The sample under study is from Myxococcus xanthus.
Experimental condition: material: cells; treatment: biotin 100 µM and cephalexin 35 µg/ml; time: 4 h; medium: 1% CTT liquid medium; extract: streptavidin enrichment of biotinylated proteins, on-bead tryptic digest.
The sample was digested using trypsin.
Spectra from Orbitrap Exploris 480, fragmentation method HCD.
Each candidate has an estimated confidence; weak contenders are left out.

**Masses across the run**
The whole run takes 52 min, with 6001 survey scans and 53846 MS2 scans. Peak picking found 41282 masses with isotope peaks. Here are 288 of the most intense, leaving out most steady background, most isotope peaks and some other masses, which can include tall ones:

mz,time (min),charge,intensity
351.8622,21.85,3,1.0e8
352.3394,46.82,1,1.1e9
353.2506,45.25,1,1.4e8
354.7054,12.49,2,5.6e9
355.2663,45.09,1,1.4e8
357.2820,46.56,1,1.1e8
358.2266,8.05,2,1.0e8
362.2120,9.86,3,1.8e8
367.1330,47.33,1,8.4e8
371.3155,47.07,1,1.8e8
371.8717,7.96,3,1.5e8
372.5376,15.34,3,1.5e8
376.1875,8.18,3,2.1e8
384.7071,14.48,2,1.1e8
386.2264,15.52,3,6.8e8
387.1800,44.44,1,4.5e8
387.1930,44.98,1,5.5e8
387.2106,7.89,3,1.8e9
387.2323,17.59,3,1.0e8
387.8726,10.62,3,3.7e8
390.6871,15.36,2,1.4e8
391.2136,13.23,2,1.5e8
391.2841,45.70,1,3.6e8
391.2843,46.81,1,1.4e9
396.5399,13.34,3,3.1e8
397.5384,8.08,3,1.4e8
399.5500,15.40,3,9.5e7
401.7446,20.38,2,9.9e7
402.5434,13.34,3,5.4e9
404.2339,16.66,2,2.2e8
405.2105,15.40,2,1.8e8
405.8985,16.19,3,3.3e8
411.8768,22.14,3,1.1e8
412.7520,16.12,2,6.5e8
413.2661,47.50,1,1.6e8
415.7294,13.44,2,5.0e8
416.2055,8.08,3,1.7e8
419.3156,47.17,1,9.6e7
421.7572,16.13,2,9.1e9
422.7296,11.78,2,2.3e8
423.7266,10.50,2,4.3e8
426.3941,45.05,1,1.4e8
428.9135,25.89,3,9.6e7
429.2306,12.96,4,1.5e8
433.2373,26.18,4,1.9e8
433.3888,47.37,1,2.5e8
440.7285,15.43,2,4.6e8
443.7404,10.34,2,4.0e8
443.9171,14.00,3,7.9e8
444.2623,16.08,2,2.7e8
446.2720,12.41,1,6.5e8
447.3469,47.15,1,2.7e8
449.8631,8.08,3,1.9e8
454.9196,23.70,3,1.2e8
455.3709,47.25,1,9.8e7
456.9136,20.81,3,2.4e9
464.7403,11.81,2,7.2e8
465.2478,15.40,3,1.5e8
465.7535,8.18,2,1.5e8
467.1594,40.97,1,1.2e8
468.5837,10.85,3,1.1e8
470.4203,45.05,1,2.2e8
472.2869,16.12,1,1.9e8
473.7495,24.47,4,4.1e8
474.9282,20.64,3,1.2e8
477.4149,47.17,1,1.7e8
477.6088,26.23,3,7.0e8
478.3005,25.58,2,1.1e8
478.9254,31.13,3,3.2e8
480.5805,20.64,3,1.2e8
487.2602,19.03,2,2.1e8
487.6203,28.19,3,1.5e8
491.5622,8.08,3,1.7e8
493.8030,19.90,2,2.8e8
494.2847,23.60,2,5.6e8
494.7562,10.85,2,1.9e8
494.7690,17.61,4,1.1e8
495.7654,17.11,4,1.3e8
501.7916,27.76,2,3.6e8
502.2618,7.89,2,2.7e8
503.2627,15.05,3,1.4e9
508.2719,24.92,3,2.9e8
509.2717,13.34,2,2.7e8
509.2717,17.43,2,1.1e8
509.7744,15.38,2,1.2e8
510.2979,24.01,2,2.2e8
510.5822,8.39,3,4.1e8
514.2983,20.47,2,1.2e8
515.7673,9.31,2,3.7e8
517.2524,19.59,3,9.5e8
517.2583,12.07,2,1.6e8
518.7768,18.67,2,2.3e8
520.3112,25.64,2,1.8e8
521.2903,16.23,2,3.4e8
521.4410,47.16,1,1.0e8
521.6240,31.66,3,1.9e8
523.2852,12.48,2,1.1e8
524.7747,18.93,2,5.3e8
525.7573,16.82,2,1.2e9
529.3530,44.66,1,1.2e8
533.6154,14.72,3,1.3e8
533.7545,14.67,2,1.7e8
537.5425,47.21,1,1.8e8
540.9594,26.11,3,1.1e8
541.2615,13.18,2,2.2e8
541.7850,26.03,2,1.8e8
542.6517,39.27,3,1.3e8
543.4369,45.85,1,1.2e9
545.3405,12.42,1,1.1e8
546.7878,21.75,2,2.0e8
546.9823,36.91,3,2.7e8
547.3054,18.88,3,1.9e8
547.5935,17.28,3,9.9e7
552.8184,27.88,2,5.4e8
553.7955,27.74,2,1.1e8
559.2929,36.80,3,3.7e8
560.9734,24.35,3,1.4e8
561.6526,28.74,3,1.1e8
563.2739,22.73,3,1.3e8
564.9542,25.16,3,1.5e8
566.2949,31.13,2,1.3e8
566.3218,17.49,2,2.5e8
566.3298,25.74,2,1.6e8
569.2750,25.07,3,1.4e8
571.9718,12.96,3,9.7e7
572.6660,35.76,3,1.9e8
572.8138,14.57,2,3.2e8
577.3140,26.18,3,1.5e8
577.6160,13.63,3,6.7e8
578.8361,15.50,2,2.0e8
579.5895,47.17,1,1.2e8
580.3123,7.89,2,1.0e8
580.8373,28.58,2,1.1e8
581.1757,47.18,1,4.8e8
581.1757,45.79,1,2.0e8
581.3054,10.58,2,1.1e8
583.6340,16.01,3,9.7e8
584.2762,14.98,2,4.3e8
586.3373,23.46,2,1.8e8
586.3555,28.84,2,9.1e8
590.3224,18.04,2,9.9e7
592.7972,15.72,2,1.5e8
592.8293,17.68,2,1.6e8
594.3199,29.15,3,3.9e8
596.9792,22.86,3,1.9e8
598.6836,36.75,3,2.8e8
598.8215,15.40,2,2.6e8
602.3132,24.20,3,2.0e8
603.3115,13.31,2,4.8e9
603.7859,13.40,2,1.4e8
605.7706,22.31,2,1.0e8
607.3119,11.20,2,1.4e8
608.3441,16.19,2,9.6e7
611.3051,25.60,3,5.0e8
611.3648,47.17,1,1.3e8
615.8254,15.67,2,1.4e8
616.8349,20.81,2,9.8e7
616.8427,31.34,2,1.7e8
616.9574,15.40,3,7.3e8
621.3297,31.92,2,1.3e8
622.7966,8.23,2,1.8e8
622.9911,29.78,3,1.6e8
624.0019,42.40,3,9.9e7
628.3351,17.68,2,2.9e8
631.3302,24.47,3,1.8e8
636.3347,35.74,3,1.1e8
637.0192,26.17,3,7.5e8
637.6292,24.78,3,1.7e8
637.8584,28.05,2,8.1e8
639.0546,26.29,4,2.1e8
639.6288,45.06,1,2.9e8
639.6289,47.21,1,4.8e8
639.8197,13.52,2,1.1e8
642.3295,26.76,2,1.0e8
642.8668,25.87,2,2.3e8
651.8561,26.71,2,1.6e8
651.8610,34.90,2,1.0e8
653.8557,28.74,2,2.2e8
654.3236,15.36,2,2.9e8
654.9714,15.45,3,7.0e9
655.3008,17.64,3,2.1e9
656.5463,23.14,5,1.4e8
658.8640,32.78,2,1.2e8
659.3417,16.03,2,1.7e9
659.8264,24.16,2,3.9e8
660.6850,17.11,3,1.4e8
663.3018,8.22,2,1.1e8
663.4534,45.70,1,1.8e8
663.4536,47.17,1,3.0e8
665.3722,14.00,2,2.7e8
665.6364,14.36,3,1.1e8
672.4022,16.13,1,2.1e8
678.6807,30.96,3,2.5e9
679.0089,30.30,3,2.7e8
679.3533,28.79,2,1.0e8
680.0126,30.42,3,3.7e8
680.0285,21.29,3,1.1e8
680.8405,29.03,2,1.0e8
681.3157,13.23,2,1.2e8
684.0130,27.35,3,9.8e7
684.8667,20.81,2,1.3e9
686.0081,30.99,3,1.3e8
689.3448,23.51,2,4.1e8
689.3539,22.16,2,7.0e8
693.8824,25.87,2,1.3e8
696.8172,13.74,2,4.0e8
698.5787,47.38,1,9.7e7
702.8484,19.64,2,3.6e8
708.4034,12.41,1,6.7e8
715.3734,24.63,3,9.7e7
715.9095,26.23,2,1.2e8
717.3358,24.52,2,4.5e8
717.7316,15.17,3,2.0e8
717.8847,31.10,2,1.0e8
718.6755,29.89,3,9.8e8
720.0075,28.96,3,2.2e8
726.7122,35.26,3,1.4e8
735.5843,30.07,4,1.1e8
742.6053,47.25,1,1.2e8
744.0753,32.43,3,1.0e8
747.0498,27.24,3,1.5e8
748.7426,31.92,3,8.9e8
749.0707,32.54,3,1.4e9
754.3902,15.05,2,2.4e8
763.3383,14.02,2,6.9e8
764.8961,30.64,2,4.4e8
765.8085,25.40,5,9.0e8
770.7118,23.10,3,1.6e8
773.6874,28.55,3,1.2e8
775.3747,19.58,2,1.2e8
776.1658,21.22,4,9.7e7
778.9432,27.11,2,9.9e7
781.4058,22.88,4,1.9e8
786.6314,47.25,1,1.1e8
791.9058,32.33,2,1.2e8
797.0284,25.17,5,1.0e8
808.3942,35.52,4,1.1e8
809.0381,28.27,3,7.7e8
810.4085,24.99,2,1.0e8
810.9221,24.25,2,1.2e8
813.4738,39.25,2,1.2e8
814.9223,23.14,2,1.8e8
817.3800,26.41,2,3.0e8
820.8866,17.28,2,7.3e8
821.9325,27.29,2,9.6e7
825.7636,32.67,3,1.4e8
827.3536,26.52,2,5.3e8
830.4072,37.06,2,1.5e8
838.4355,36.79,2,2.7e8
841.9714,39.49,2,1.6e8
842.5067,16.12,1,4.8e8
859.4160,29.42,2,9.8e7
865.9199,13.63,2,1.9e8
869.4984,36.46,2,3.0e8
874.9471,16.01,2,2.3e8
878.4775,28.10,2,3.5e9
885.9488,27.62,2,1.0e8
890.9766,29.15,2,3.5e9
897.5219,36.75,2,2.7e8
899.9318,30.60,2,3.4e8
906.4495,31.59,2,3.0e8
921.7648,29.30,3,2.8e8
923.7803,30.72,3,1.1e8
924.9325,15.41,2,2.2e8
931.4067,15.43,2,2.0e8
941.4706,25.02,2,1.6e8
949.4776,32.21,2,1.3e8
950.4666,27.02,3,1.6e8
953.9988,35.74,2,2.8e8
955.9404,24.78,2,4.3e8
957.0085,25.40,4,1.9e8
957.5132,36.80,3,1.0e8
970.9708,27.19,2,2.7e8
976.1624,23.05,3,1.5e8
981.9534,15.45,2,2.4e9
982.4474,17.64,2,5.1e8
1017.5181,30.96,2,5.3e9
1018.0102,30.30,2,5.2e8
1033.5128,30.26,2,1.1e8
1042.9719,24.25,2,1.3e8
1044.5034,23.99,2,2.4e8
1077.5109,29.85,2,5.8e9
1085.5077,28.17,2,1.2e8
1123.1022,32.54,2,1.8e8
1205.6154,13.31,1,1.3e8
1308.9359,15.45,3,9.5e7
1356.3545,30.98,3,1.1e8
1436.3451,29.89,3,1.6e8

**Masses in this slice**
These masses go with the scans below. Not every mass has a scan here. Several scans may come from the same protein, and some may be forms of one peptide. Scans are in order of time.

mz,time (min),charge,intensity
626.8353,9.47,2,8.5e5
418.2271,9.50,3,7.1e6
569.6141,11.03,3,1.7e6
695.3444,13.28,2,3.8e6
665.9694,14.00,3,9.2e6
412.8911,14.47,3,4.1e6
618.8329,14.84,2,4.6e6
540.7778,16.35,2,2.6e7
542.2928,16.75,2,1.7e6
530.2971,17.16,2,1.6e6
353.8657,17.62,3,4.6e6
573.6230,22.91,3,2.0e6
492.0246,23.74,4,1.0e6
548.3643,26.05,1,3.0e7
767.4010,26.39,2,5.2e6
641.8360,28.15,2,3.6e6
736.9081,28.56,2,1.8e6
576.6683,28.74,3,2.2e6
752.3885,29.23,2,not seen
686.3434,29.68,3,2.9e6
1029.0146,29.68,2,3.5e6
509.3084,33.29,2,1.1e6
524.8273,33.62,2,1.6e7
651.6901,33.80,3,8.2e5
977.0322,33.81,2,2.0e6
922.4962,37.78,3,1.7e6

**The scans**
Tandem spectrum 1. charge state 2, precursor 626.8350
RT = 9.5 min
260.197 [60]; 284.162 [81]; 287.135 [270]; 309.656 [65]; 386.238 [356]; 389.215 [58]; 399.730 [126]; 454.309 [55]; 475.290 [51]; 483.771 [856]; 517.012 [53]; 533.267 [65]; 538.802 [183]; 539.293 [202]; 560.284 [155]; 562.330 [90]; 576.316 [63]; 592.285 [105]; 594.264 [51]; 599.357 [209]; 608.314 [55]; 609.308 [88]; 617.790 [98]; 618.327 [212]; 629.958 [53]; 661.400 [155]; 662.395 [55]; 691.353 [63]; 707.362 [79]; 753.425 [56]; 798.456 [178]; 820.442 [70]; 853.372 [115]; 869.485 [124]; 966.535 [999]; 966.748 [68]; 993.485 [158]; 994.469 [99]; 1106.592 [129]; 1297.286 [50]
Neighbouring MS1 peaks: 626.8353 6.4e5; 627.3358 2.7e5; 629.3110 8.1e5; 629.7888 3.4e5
Ion assignments:
y2: 260.197
y5: 475.290
y6: 562.330
y7: 661.400
y8: 798.456
y8++: 399.730
y9: 869.485
y10: 966.535
y10++: 483.771
y12++: 576.316
b3: 287.135
b6: 592.285
b7: 691.353
b11: 993.485
y11-H2O++: 538.802
y11-NH3++: 539.293
prec-NH3++: 618.327
Peptide: TGQPAHVSSGALK
Chance of being right: 99%
Competing matches: none

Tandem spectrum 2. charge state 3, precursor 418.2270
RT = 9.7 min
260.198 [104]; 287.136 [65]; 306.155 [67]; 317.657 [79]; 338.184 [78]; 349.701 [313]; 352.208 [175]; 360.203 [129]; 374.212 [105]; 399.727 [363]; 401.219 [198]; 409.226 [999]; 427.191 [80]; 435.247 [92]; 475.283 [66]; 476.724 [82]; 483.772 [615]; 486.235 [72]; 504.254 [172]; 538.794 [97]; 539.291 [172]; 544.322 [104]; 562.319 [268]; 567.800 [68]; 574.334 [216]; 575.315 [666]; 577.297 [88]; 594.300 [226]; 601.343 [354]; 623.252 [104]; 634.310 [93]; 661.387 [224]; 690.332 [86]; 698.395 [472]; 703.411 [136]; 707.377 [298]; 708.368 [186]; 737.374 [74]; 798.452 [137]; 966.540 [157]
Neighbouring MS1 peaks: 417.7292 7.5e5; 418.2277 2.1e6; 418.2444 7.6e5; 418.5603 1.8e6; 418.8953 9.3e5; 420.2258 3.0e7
The same neutral mass as scan 1, in a different charge state and at about the same time. Recurring here: that scan's y2, y5, y6, y7, y8, y8++, y10 and y10++.
Ion assignments:
y2: 260.198
y5: 475.283
y6: 562.319
y7: 661.387
y8: 798.452
y8++: 399.727
y9++: 435.247
y10: 966.540
y10++: 483.772
b3: 287.136
y11-H2O++: 538.794
y11-NH3++: 539.291
y12-NH3++: 567.800
int. PAH: 306.155
Peptide: TGQPAHVSSGALK
Chance of being right: 99%
Competing matches: none

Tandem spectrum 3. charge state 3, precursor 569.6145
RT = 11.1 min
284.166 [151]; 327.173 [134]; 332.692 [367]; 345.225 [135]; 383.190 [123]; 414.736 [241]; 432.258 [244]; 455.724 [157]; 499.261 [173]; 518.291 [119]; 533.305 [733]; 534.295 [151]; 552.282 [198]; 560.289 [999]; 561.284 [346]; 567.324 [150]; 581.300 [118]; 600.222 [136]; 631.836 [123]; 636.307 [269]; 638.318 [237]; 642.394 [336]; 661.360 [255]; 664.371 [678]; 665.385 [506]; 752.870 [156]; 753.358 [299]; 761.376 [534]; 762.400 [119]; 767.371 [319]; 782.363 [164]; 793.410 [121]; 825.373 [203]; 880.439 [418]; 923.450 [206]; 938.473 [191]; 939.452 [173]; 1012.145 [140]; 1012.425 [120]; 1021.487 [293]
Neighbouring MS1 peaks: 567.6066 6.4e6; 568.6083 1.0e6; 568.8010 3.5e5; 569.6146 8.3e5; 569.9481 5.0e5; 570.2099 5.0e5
Ion assignments:
y3: 345.225
y4: 432.258
y5: 533.305
y6: 661.360
y7: 762.400
y10: 1021.487
y12++: 631.836
y15++: 761.376
y15-NH3++: 752.870
Peptide: ANGSDIKGDSTQTSLGR
Chance of being right: 99%
Competing matches: none

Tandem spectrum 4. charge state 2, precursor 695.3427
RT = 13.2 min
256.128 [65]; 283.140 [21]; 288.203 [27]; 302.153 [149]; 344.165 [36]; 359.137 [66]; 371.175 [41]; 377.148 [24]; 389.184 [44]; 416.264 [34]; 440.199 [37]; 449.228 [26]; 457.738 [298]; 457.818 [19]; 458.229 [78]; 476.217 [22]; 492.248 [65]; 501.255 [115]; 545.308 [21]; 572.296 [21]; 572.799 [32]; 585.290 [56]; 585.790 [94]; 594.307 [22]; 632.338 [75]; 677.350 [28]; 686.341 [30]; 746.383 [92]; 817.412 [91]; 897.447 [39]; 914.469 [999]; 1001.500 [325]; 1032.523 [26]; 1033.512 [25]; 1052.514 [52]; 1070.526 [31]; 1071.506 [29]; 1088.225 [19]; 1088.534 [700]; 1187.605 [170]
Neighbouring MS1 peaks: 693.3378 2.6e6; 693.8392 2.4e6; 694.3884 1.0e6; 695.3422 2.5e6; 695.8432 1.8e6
Ion assignments:
y2: 288.203
y3: 416.264
y4: 545.308
y5: 632.338
y6: 746.383
y7: 817.412
y8: 914.469
y8++: 457.738
y9: 1001.500
y9++: 501.255
y10: 1088.534
y11: 1187.605
y11++: 594.307
b3: 302.153
b4: 389.184
b5: 476.217
y8-NH3: 897.447
y8-NH3++: 449.228
y9-H2O++: 492.248
y10-H2O: 1070.526
y10-NH3: 1071.506
y11-NH3++: 585.790
b4-H2O: 371.175
prec-H2O++: 686.341
int. SPA: 256.128
int. PAN: 283.140
Peptide: AMVSSPANSEQIR
Chance of being right: 99%
Competing matches: none

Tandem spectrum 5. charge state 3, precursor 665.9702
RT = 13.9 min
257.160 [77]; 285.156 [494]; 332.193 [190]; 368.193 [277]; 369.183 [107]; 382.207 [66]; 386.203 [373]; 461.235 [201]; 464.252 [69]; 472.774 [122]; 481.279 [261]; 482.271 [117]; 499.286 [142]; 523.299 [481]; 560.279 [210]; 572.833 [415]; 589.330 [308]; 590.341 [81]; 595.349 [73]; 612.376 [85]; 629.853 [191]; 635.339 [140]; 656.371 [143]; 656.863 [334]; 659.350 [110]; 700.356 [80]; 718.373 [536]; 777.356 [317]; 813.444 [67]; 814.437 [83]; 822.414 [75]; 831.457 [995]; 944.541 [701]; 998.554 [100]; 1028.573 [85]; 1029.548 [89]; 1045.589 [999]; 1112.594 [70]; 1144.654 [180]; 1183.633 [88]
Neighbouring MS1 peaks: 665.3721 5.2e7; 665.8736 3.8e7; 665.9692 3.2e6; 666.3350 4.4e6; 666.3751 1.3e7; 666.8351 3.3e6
Ion assignments: no ion series assigned
Peptide: unidentified
Part of the spectrum fits: ANVTLLEKENAK [z=2] - b3 285.156, y3 332.193, b4 386.203, y4 461.235, b5 499.286, y5 589.330, y6 718.373, y7 831.457, y8 944.541, b9 998.554, y9 1045.589, b10 1112.594, y10 1144.654, b11 1183.633

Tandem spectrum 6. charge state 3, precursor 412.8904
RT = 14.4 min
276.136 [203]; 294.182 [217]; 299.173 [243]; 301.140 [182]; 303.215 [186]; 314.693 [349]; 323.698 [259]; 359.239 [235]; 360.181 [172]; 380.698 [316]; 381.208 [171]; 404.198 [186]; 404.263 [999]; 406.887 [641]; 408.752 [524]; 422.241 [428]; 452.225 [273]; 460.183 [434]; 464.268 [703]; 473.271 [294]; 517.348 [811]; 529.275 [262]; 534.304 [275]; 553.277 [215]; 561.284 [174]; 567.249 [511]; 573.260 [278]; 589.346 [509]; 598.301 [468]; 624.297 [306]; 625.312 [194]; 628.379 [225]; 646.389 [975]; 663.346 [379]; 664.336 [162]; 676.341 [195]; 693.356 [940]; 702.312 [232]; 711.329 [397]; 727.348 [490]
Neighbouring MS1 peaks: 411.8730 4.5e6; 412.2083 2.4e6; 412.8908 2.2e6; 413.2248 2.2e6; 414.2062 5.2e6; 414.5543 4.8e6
Ion assignments:
y2: 303.215
y3: 404.263
y4: 517.348
y5: 646.389
y5++: 323.698
y7++: 408.752
y8++: 473.271
y5-H2O: 628.379
y5-H2O++: 314.693
y8-H2O++: 464.268
b4-H2O: 460.183
b6-H2O: 702.312
prec-H2O+++: 406.887
Peptide: QYEGIEITKR
Chance of being right: 99%
Competing matches: none

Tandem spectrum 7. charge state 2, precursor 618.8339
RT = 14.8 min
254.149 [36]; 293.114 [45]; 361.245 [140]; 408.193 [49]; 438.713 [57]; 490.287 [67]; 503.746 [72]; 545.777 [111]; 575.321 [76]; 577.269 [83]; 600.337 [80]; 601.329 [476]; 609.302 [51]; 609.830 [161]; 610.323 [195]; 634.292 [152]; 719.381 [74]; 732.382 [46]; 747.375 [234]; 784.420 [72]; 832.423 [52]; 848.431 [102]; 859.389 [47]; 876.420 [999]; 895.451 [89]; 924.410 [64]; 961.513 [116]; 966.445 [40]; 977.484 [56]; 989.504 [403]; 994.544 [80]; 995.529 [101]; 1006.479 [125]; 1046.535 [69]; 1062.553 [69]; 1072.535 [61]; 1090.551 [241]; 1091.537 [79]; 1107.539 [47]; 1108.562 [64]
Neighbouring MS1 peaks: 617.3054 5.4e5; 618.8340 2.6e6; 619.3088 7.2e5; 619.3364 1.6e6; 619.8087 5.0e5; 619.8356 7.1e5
Ion assignments:
y3: 361.245
y4: 490.287
b4: 577.269
b5: 634.292
b6: 747.375
b7: 876.420
b7++: 438.713
b8: 989.504
b9: 1090.551
b9++: 545.777
y9-H2O: 1062.553
b7-NH3: 859.389
b9-H2O: 1072.535
a6: 719.381
a8: 961.513
prec-H2O++: 609.830
prec-NH3++: 610.323
int. YE: 293.114
Peptide: RQYEGIEITK
Chance of being right: 99%
Competing matches: none

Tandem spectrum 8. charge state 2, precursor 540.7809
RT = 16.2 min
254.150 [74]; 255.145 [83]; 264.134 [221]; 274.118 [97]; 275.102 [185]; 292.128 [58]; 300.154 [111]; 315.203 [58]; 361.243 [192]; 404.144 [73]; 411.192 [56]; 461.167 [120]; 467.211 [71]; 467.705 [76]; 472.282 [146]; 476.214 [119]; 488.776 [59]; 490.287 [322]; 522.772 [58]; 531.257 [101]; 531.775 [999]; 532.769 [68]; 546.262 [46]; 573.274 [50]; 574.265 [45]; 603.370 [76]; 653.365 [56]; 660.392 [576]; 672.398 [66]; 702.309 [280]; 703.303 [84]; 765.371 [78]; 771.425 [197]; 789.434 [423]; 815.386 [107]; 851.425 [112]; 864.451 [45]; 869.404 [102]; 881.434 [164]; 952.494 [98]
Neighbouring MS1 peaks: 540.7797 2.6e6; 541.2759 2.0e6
Ion assignments:
y3: 361.243
y4: 490.287
y5: 603.370
y6: 660.392
y7: 789.434
y8: 952.494
b2: 292.128
y7-H2O: 771.425
b2-H2O: 274.118
b2-NH3: 275.102
b3-NH3: 404.144
b4-NH3: 461.167
b6-H2O: 702.309
b7-H2O: 815.386
a2: 264.134
prec-H2O++: 531.775
int. EGI: 300.154
Peptide: QYEGIEITK
Chance of being right: 99%
Competing matches: none

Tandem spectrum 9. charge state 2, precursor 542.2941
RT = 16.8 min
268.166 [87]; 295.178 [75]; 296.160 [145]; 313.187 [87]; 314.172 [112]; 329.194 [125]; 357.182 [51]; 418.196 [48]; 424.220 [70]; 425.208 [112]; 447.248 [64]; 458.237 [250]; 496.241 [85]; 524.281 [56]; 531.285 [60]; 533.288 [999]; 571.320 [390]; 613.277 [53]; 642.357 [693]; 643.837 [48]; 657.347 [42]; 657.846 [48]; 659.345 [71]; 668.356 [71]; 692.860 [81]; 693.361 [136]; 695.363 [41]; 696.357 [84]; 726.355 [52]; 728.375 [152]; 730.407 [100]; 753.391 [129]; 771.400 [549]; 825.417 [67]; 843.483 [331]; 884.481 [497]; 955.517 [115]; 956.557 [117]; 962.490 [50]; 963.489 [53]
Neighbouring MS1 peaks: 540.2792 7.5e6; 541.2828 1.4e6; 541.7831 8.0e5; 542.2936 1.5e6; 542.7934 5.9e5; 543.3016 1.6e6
Ion assignments: no ion series assigned
Peptide: none found

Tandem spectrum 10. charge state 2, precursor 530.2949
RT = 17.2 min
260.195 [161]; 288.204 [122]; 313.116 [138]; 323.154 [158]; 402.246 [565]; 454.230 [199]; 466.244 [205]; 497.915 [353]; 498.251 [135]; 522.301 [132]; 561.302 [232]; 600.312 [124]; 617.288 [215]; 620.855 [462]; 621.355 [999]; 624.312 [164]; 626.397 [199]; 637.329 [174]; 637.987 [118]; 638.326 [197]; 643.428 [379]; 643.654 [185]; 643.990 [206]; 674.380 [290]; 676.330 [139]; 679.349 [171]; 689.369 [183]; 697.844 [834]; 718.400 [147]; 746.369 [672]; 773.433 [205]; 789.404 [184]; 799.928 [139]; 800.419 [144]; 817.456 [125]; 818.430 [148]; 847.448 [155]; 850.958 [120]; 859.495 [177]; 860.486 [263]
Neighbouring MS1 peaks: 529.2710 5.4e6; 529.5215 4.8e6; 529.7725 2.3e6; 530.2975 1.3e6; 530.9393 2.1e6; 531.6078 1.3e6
Ion assignments:
y2: 260.195
y7: 859.495
b6: 637.329
Peptide: AESVHLYLK
Chance of being right: 90%
Competing matches: none

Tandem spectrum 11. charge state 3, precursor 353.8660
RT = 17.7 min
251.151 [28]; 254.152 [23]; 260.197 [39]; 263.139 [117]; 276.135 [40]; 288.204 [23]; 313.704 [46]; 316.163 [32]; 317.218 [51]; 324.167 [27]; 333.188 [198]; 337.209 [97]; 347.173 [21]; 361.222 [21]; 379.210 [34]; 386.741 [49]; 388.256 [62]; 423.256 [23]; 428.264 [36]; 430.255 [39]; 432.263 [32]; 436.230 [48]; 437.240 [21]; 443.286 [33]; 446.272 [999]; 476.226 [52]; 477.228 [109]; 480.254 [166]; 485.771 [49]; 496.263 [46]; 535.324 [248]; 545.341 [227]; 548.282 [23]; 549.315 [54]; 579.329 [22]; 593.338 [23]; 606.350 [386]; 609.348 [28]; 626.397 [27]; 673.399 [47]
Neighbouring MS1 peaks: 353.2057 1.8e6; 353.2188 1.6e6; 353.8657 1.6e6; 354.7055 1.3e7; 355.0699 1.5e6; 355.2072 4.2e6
Ion assignments:
y2: 260.197
y3: 423.256
y5: 673.399
y5++: 337.209
y6++: 386.741
y7++: 430.255
y8-H2O++: 485.771
Peptide: AESVHLYLK
Chance of being right: 90%
Competing matches: none

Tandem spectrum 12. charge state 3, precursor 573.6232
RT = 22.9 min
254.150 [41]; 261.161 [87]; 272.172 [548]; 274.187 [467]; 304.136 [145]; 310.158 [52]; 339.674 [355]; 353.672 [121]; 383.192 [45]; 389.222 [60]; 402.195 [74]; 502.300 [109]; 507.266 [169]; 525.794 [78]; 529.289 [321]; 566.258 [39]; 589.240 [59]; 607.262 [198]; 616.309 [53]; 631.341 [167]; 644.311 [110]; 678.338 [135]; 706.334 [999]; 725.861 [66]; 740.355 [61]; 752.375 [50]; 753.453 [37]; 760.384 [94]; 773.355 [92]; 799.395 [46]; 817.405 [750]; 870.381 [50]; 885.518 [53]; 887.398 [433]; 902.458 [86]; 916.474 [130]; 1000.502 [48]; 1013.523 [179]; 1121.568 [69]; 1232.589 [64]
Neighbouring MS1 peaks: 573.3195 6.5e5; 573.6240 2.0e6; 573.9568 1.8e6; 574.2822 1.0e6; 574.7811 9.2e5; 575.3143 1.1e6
Ion assignments:
y2: 274.187
y4: 502.300
y5: 631.341
y6: 760.384
y7: 817.405
y8: 916.474
y9: 1013.523
y9++: 507.266
b3: 607.262
b3++: 304.136
b4: 706.334
b4++: 353.672
b5++: 402.195
b6: 902.458
y7-H2O: 799.395
a4: 678.338
int. PVG: 254.150
int. PVGE: 383.192
Peptide: HDK[+226.0776]VPVGEELDVR
Chance of being right: 85%
Competing matches: none of these [15%]

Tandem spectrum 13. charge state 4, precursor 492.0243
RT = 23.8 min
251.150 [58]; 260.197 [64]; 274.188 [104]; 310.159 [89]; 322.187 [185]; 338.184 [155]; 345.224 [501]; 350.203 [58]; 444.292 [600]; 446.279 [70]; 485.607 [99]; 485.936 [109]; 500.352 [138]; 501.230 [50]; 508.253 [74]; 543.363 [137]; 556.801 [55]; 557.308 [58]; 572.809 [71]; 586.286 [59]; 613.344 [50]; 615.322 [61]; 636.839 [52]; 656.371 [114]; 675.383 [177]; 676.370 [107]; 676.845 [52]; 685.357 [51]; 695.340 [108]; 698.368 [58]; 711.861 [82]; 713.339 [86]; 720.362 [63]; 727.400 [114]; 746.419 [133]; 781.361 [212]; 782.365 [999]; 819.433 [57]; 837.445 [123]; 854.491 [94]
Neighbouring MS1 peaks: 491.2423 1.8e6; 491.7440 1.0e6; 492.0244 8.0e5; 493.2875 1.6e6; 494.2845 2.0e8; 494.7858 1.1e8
Ion assignments:
y2: 274.188
y3: 345.224
y4: 444.292
y5: 543.363
b3: 338.184
b8: 837.445
b14++: 711.861
b7-H2O: 720.362
b8-H2O: 819.433
int. HLA: 322.187
Peptide: TVHLASEVKAEEGAVVAVR
Chance of being right: 90%
Competing matches: none

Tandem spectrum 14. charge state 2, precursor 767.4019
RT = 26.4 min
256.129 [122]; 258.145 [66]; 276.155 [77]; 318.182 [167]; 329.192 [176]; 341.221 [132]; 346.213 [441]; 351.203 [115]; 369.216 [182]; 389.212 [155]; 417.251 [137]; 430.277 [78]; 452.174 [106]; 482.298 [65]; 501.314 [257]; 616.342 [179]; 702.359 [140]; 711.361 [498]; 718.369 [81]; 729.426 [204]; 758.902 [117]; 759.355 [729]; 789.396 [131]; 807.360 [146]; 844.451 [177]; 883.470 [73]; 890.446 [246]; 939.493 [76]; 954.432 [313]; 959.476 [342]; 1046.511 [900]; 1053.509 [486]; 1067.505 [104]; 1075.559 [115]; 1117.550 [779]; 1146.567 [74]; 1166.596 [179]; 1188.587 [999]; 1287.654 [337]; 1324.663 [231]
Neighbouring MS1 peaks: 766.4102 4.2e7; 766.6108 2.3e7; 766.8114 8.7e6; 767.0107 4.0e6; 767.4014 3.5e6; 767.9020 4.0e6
Ion assignments:
y4: 430.277
y5: 501.314
y6: 616.342
y7: 729.426
y8: 844.451
y9: 959.476
y10: 1046.511
y11: 1117.550
y12: 1188.587
y13: 1287.654
b3: 346.213
b4: 417.251
int. FVA: 318.182
Peptide: VFVAASDDLDAALAR
Chance of being right: 99%
Competing matches: none

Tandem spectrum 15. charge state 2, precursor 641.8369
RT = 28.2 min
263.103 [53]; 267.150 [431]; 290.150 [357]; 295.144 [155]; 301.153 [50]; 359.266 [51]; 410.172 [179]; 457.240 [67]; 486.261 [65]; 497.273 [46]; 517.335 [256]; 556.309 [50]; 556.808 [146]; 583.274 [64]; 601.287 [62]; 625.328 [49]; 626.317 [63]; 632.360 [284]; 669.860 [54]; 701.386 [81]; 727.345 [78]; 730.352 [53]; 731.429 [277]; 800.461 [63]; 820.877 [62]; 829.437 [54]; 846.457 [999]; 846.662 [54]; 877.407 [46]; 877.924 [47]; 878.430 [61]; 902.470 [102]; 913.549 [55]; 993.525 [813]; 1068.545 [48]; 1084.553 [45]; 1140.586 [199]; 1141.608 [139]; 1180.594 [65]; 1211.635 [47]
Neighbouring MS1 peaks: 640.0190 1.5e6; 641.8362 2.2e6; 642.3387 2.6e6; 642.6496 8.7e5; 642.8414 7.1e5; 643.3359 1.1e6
Ion assignments:
y3: 359.266
y5: 517.335
y6: 632.360
y7: 731.429
y8: 846.457
y9: 993.525
y10: 1140.586
y11: 1211.635
b3: 290.150
y8-NH3: 829.437
int. FD: 263.103
int. FF-CO: 267.150
int. FF: 295.144
int. FFD: 410.172
Peptide: AAFFDVDGTLVK
Chance of being right: 99%
Competing matches: none

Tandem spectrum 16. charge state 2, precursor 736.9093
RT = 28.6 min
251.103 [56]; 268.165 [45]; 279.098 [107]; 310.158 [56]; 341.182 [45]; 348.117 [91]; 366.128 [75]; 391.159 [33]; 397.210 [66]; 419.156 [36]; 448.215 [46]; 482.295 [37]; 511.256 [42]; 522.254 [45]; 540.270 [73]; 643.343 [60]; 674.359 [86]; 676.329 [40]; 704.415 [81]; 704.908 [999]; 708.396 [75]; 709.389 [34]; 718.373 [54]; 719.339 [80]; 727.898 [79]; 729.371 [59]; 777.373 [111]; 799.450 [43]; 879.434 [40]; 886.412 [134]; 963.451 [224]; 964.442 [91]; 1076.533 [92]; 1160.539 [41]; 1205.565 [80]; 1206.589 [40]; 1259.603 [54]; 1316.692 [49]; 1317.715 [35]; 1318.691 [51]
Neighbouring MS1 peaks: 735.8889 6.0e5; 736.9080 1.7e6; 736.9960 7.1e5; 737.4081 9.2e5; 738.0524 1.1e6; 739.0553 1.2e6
Ion assignments:
y6: 676.329
prec-H2O++: 727.898
Peptide: VSEALIALAFADPR
Chance of being right: 60%
Competing matches: VPRGDALRAHGPAR [15%]; none of these [25%]
More than one sequence is compatible with the scan.
Looks chimeric with: GPIEIWTIDGESR [z=2] - b3 268.165, b4 397.210, y4 448.215, y7 777.373, y8 963.451, y9 1076.533

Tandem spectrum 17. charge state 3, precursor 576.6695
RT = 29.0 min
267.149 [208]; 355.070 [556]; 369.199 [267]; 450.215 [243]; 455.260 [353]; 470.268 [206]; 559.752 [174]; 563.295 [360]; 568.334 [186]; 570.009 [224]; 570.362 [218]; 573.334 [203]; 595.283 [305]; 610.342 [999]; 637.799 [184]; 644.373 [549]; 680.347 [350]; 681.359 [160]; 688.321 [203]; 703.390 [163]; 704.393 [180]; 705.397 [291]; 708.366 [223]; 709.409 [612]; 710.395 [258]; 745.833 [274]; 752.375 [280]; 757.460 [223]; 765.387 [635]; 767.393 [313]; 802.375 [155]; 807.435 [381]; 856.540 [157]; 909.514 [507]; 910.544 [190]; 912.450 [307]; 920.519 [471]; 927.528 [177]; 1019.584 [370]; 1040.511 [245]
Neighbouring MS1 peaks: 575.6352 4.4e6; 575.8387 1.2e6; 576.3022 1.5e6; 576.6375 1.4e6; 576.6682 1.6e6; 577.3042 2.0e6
Ion assignments:
y3: 369.199
y6: 610.342
y7: 709.409
b8: 807.435
b9: 920.519
b10: 1019.584
Peptide: LVTLHAGDIVVGALGHR
Chance of being right: 90%
Competing matches: none

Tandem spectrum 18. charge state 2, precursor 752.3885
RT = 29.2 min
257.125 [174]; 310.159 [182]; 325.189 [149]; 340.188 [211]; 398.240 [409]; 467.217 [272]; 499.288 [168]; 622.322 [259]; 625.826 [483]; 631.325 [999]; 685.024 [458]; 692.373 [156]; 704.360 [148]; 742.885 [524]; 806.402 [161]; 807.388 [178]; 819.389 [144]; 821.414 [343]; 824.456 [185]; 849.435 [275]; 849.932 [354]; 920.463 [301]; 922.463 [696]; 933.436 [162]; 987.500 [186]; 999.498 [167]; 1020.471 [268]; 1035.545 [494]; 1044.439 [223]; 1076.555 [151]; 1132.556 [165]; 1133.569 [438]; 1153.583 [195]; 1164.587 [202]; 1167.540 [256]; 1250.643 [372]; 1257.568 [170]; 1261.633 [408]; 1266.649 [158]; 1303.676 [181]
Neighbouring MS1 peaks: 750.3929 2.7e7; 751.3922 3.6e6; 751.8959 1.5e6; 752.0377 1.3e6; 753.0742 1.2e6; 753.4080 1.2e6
Ion assignments:
y4: 398.240
y9: 1020.471
y10: 1133.569
y11: 1261.633
y11++: 631.325
y11-H2O++: 622.322
Peptide: ELKLDYQESPPGK
Chance of being right: 25%
Competing matches: none of these [75%]

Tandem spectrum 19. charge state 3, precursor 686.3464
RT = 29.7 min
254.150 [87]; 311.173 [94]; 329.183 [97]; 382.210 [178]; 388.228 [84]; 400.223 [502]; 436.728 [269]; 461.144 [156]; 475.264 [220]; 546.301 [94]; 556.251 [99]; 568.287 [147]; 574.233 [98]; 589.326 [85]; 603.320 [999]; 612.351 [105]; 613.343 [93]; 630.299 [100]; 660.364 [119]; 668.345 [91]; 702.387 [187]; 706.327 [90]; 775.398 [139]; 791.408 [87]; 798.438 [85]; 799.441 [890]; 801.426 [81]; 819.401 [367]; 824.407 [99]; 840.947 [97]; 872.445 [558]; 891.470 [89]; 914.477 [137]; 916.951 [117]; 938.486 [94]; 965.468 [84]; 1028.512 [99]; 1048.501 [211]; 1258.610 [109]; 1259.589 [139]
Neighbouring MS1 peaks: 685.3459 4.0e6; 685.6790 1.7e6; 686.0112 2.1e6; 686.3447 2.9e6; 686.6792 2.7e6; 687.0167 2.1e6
Ion assignments:
y4: 388.228
y5: 475.264
y6: 546.301
y7: 603.320
y8: 702.387
y9: 799.441
y10: 914.477
y11: 1028.512
y13: 1259.589
y13++: 630.299
b4: 329.183
b5: 400.223
b8: 798.438
b12: 1258.610
b3-H2O: 254.150
b4-H2O: 311.173
b5-H2O: 382.210
b6-H2O: 568.287
int. C[+57.0215]AND: 461.144
Peptide: SLAGAWVLC[+57.0215]ANDPVGASGGVR
Chance of being right: 99%
Competing matches: none
Looks chimeric with: LHYYEIPASLPDATELAR [z=3] - b5 706.327, y7 775.398, b6 819.401, y8 872.445

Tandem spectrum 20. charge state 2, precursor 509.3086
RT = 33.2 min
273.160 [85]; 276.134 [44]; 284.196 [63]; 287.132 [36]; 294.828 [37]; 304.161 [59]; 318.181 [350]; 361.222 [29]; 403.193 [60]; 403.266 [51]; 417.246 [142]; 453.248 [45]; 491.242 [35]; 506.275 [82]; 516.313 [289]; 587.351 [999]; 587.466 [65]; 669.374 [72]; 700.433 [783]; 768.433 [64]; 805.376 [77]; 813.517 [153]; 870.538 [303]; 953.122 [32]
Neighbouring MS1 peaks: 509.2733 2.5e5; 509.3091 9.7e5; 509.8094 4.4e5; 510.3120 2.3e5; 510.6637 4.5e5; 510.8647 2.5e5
Ion assignments:
y2: 304.161
y3: 417.246
y4: 516.313
y5: 587.351
y6: 700.433
y7: 813.517
y8: 870.538
b3: 318.181
y2-NH3: 287.132
int. GLL: 284.196
Peptide: FGLLAVIER
Chance of being right: 99%
Competing matches: none

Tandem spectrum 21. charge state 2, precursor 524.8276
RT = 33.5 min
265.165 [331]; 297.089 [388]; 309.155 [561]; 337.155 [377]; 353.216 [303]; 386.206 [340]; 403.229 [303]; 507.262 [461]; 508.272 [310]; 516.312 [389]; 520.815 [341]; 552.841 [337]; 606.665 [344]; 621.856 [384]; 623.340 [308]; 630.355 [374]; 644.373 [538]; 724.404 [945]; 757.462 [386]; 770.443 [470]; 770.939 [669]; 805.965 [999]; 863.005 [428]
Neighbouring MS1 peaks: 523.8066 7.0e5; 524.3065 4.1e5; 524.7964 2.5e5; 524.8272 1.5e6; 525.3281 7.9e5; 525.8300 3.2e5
Ion assignments: no ion series assigned
Peptide: unknown

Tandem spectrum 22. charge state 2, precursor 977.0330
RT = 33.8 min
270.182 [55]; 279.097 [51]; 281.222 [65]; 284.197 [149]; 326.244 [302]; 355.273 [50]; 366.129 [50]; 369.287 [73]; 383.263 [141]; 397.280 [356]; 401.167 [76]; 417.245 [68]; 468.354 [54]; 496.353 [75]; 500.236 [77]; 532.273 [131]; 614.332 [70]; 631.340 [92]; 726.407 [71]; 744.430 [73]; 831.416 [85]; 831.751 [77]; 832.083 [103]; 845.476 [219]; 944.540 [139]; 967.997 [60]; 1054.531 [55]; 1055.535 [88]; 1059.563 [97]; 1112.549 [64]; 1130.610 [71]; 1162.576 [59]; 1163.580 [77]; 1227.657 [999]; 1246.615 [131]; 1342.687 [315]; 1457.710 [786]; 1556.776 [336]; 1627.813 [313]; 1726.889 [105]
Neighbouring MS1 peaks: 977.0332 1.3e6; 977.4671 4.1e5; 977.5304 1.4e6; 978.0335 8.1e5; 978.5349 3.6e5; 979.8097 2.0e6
Ion assignments:
y3: 417.245
y4: 532.273
y5: 631.340
y6: 744.430
y7: 845.476
y8: 944.540
y9: 1059.563
y10: 1130.610
y11: 1227.657
y11++: 614.332
y12: 1342.687
y13: 1457.710
y14: 1556.776
y15: 1627.813
y16: 1726.889
b3: 326.244
b4: 397.280
b5: 496.353
b7: 726.407
a4: 369.287
a5: 468.354
int. VAV: 270.182
int. LVA: 284.197
int. LVAV: 383.263
int. AVDD: 401.167
Peptide: ILVAVDDPADVTLVDELR
Chance of being right: 99%
Competing matches: none

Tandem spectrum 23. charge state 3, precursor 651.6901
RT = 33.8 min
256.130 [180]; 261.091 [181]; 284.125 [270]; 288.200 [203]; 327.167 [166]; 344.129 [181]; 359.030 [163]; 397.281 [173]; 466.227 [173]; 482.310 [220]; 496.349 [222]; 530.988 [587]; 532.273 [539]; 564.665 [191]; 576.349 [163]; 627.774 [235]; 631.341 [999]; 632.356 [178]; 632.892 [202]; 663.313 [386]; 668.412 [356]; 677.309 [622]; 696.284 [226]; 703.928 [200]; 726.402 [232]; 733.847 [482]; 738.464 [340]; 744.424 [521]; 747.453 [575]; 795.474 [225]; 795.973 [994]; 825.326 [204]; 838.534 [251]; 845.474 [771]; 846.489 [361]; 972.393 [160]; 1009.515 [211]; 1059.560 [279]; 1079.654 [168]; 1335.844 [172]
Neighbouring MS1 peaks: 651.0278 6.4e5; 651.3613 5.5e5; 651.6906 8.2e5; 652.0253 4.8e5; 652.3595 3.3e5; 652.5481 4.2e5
Same neutral mass as scan 22, in a different charge state and at about the same time. Recurring here: scan 22's b4, b5, b7, y4, y5, y6, y7 and y9.
Ion assignments:
y2: 288.200
y4: 532.273
y5: 631.341
y6: 744.424
y7: 845.474
y9: 1059.560
b4: 397.281
b5: 496.349
b7: 726.402
b10: 1009.515
int. DPA: 284.125
Peptide: ILVAVDDPADVTLVDELR
Chance of being right: 99%
Competing matches: none

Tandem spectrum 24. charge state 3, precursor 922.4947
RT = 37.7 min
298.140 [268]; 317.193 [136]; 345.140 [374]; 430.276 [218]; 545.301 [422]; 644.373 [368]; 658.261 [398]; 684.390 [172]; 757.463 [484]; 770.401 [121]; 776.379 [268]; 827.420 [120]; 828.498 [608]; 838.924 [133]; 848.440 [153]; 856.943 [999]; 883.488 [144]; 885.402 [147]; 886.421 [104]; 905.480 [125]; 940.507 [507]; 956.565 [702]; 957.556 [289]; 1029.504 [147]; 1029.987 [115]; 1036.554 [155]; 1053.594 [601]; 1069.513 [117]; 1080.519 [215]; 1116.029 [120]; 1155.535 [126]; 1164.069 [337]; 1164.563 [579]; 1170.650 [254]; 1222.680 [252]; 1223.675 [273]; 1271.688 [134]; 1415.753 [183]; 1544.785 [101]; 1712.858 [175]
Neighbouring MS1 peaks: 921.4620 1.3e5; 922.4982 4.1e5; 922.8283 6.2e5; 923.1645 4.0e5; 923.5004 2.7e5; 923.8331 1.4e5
Ion assignments:
y3: 317.193
y4: 430.276
y5: 545.301
y6: 644.373
y7: 757.463
y8: 828.498
y9: 956.565
y11: 1170.650
y12: 1271.688
y14: 1415.753
y15: 1544.785
y17: 1712.858
y17++: 856.943
b6: 684.390
b8: 883.488
b9: 940.507
b10: 1053.594
y17-NH3++: 848.440
b10-NH3: 1036.554
int. PAE: 298.140
int. AEGS: 345.140
Peptide: LITDLQAQGIPAEGSTDVQALVDLAAR
Chance of being right: 99%
Competing matches: none

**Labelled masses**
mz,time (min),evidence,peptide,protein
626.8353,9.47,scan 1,TGQPAHVSSGALK,DUF1611 domain-containing protein (Q1D260)
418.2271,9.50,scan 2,TGQPAHVSSGALK,DUF1611 domain-containing protein (Q1D260)
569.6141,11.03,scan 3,ANGSDIKGDSTQTSLGR,Protein ImpD (A0AAE6G2F2)
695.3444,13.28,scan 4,AMVSSPANSEQIR,"Transcriptional regulator, TetR family (Q1DG50)"
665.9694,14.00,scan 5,unassigned,-
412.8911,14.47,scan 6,QYEGIEITKR,Protein ImpD (A0AAE6G2F2)
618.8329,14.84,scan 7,RQYEGIEITK,Protein ImpD (A0AAE6G2F2)
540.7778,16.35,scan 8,QYEGIEITK,Protein ImpD (A0AAE6G2F2)
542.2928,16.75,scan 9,unassigned,-
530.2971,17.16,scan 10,AESVHLYLK,Protein ImpD (A0AAE6G2F2)
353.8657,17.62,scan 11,AESVHLYLK,Protein ImpD (A0AAE6G2F2)
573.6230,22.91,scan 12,HDK[+226.0776]VPVGEELDVR,mpl
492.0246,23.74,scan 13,TVHLASEVKAEEGAVVAVR,DUF1611 domain-containing protein (Q1D260)
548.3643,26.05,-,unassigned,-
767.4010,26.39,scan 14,VFVAASDDLDAALAR,General secretion pathway protein GspE (A0AAE6G2R9)
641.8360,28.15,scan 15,AAFFDVDGTLVK,HAD family hydrolase (A0A4Y6B0A4)
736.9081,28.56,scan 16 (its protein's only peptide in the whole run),VSEALIALAFADPR (uncertain),"Efflux transporter periplasmic adaptor subunit (A0AAE6KW80), if the peptide is right (rests on one peptide)"
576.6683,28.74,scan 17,LVTLHAGDIVVGALGHR,DUF1611 domain-containing protein (Q1D260)
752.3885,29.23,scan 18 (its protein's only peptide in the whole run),ELKLDYQESPPGK (only a guess),"ITIH4 of Bos taurus, a contaminant, if the peptide is right (rests on one peptide)"
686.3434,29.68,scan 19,SLAGAWVLC[+57.0215]ANDPVGASGGVR,DUF1611 domain-containing protein (Q1D260)
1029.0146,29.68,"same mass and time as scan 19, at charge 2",SLAGAWVLC[+57.0215]ANDPVGASGGVR,DUF1611 domain-containing protein (Q1D260)
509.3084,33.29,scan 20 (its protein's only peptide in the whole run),FGLLAVIER,Uncharacterized protein (A0AAE6KR69) (rests on one peptide)
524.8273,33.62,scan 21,unassigned,-
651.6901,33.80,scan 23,ILVAVDDPADVTLVDELR,General secretion pathway protein GspE (A0AAE6G2R9)
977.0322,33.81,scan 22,ILVAVDDPADVTLVDELR,General secretion pathway protein GspE (A0AAE6G2R9)
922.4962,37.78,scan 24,LITDLQAQGIPAEGSTDVQALVDLAAR,mpl

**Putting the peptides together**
- Scans 1, 2, 13, 17 and 19: 4 peptides of DUF1611 domain-containing protein (MXAN_5109, Q1D260). These scans cover residues 20-38, 56-72, 133-145 and 270-290 of its 353 residues.
- Scans 3, 6, 7, 8, 10 and 11: 5 peptides of Protein ImpD (BHS09_23825, A0AAE6G2F2). These scans cover residues 2-27 and 55-65 of its 163 residues.
- Scans 12 and 24: 2 peptides of UDP-N-acetylmuramate:L-alanyl-gamma-D-glutamyl-meso-diaminopimelate ligase (mpl, Q1DB17). These scans cover residues 399-411 and 413-439 of its 474 residues.
- Scans 14, 22 and 23: 2 peptides of General secretion pathway protein GspE (BHS09_23050, A0AAE6G2R9). These scans cover residues 101-118 and 127-141 of its 338 residues.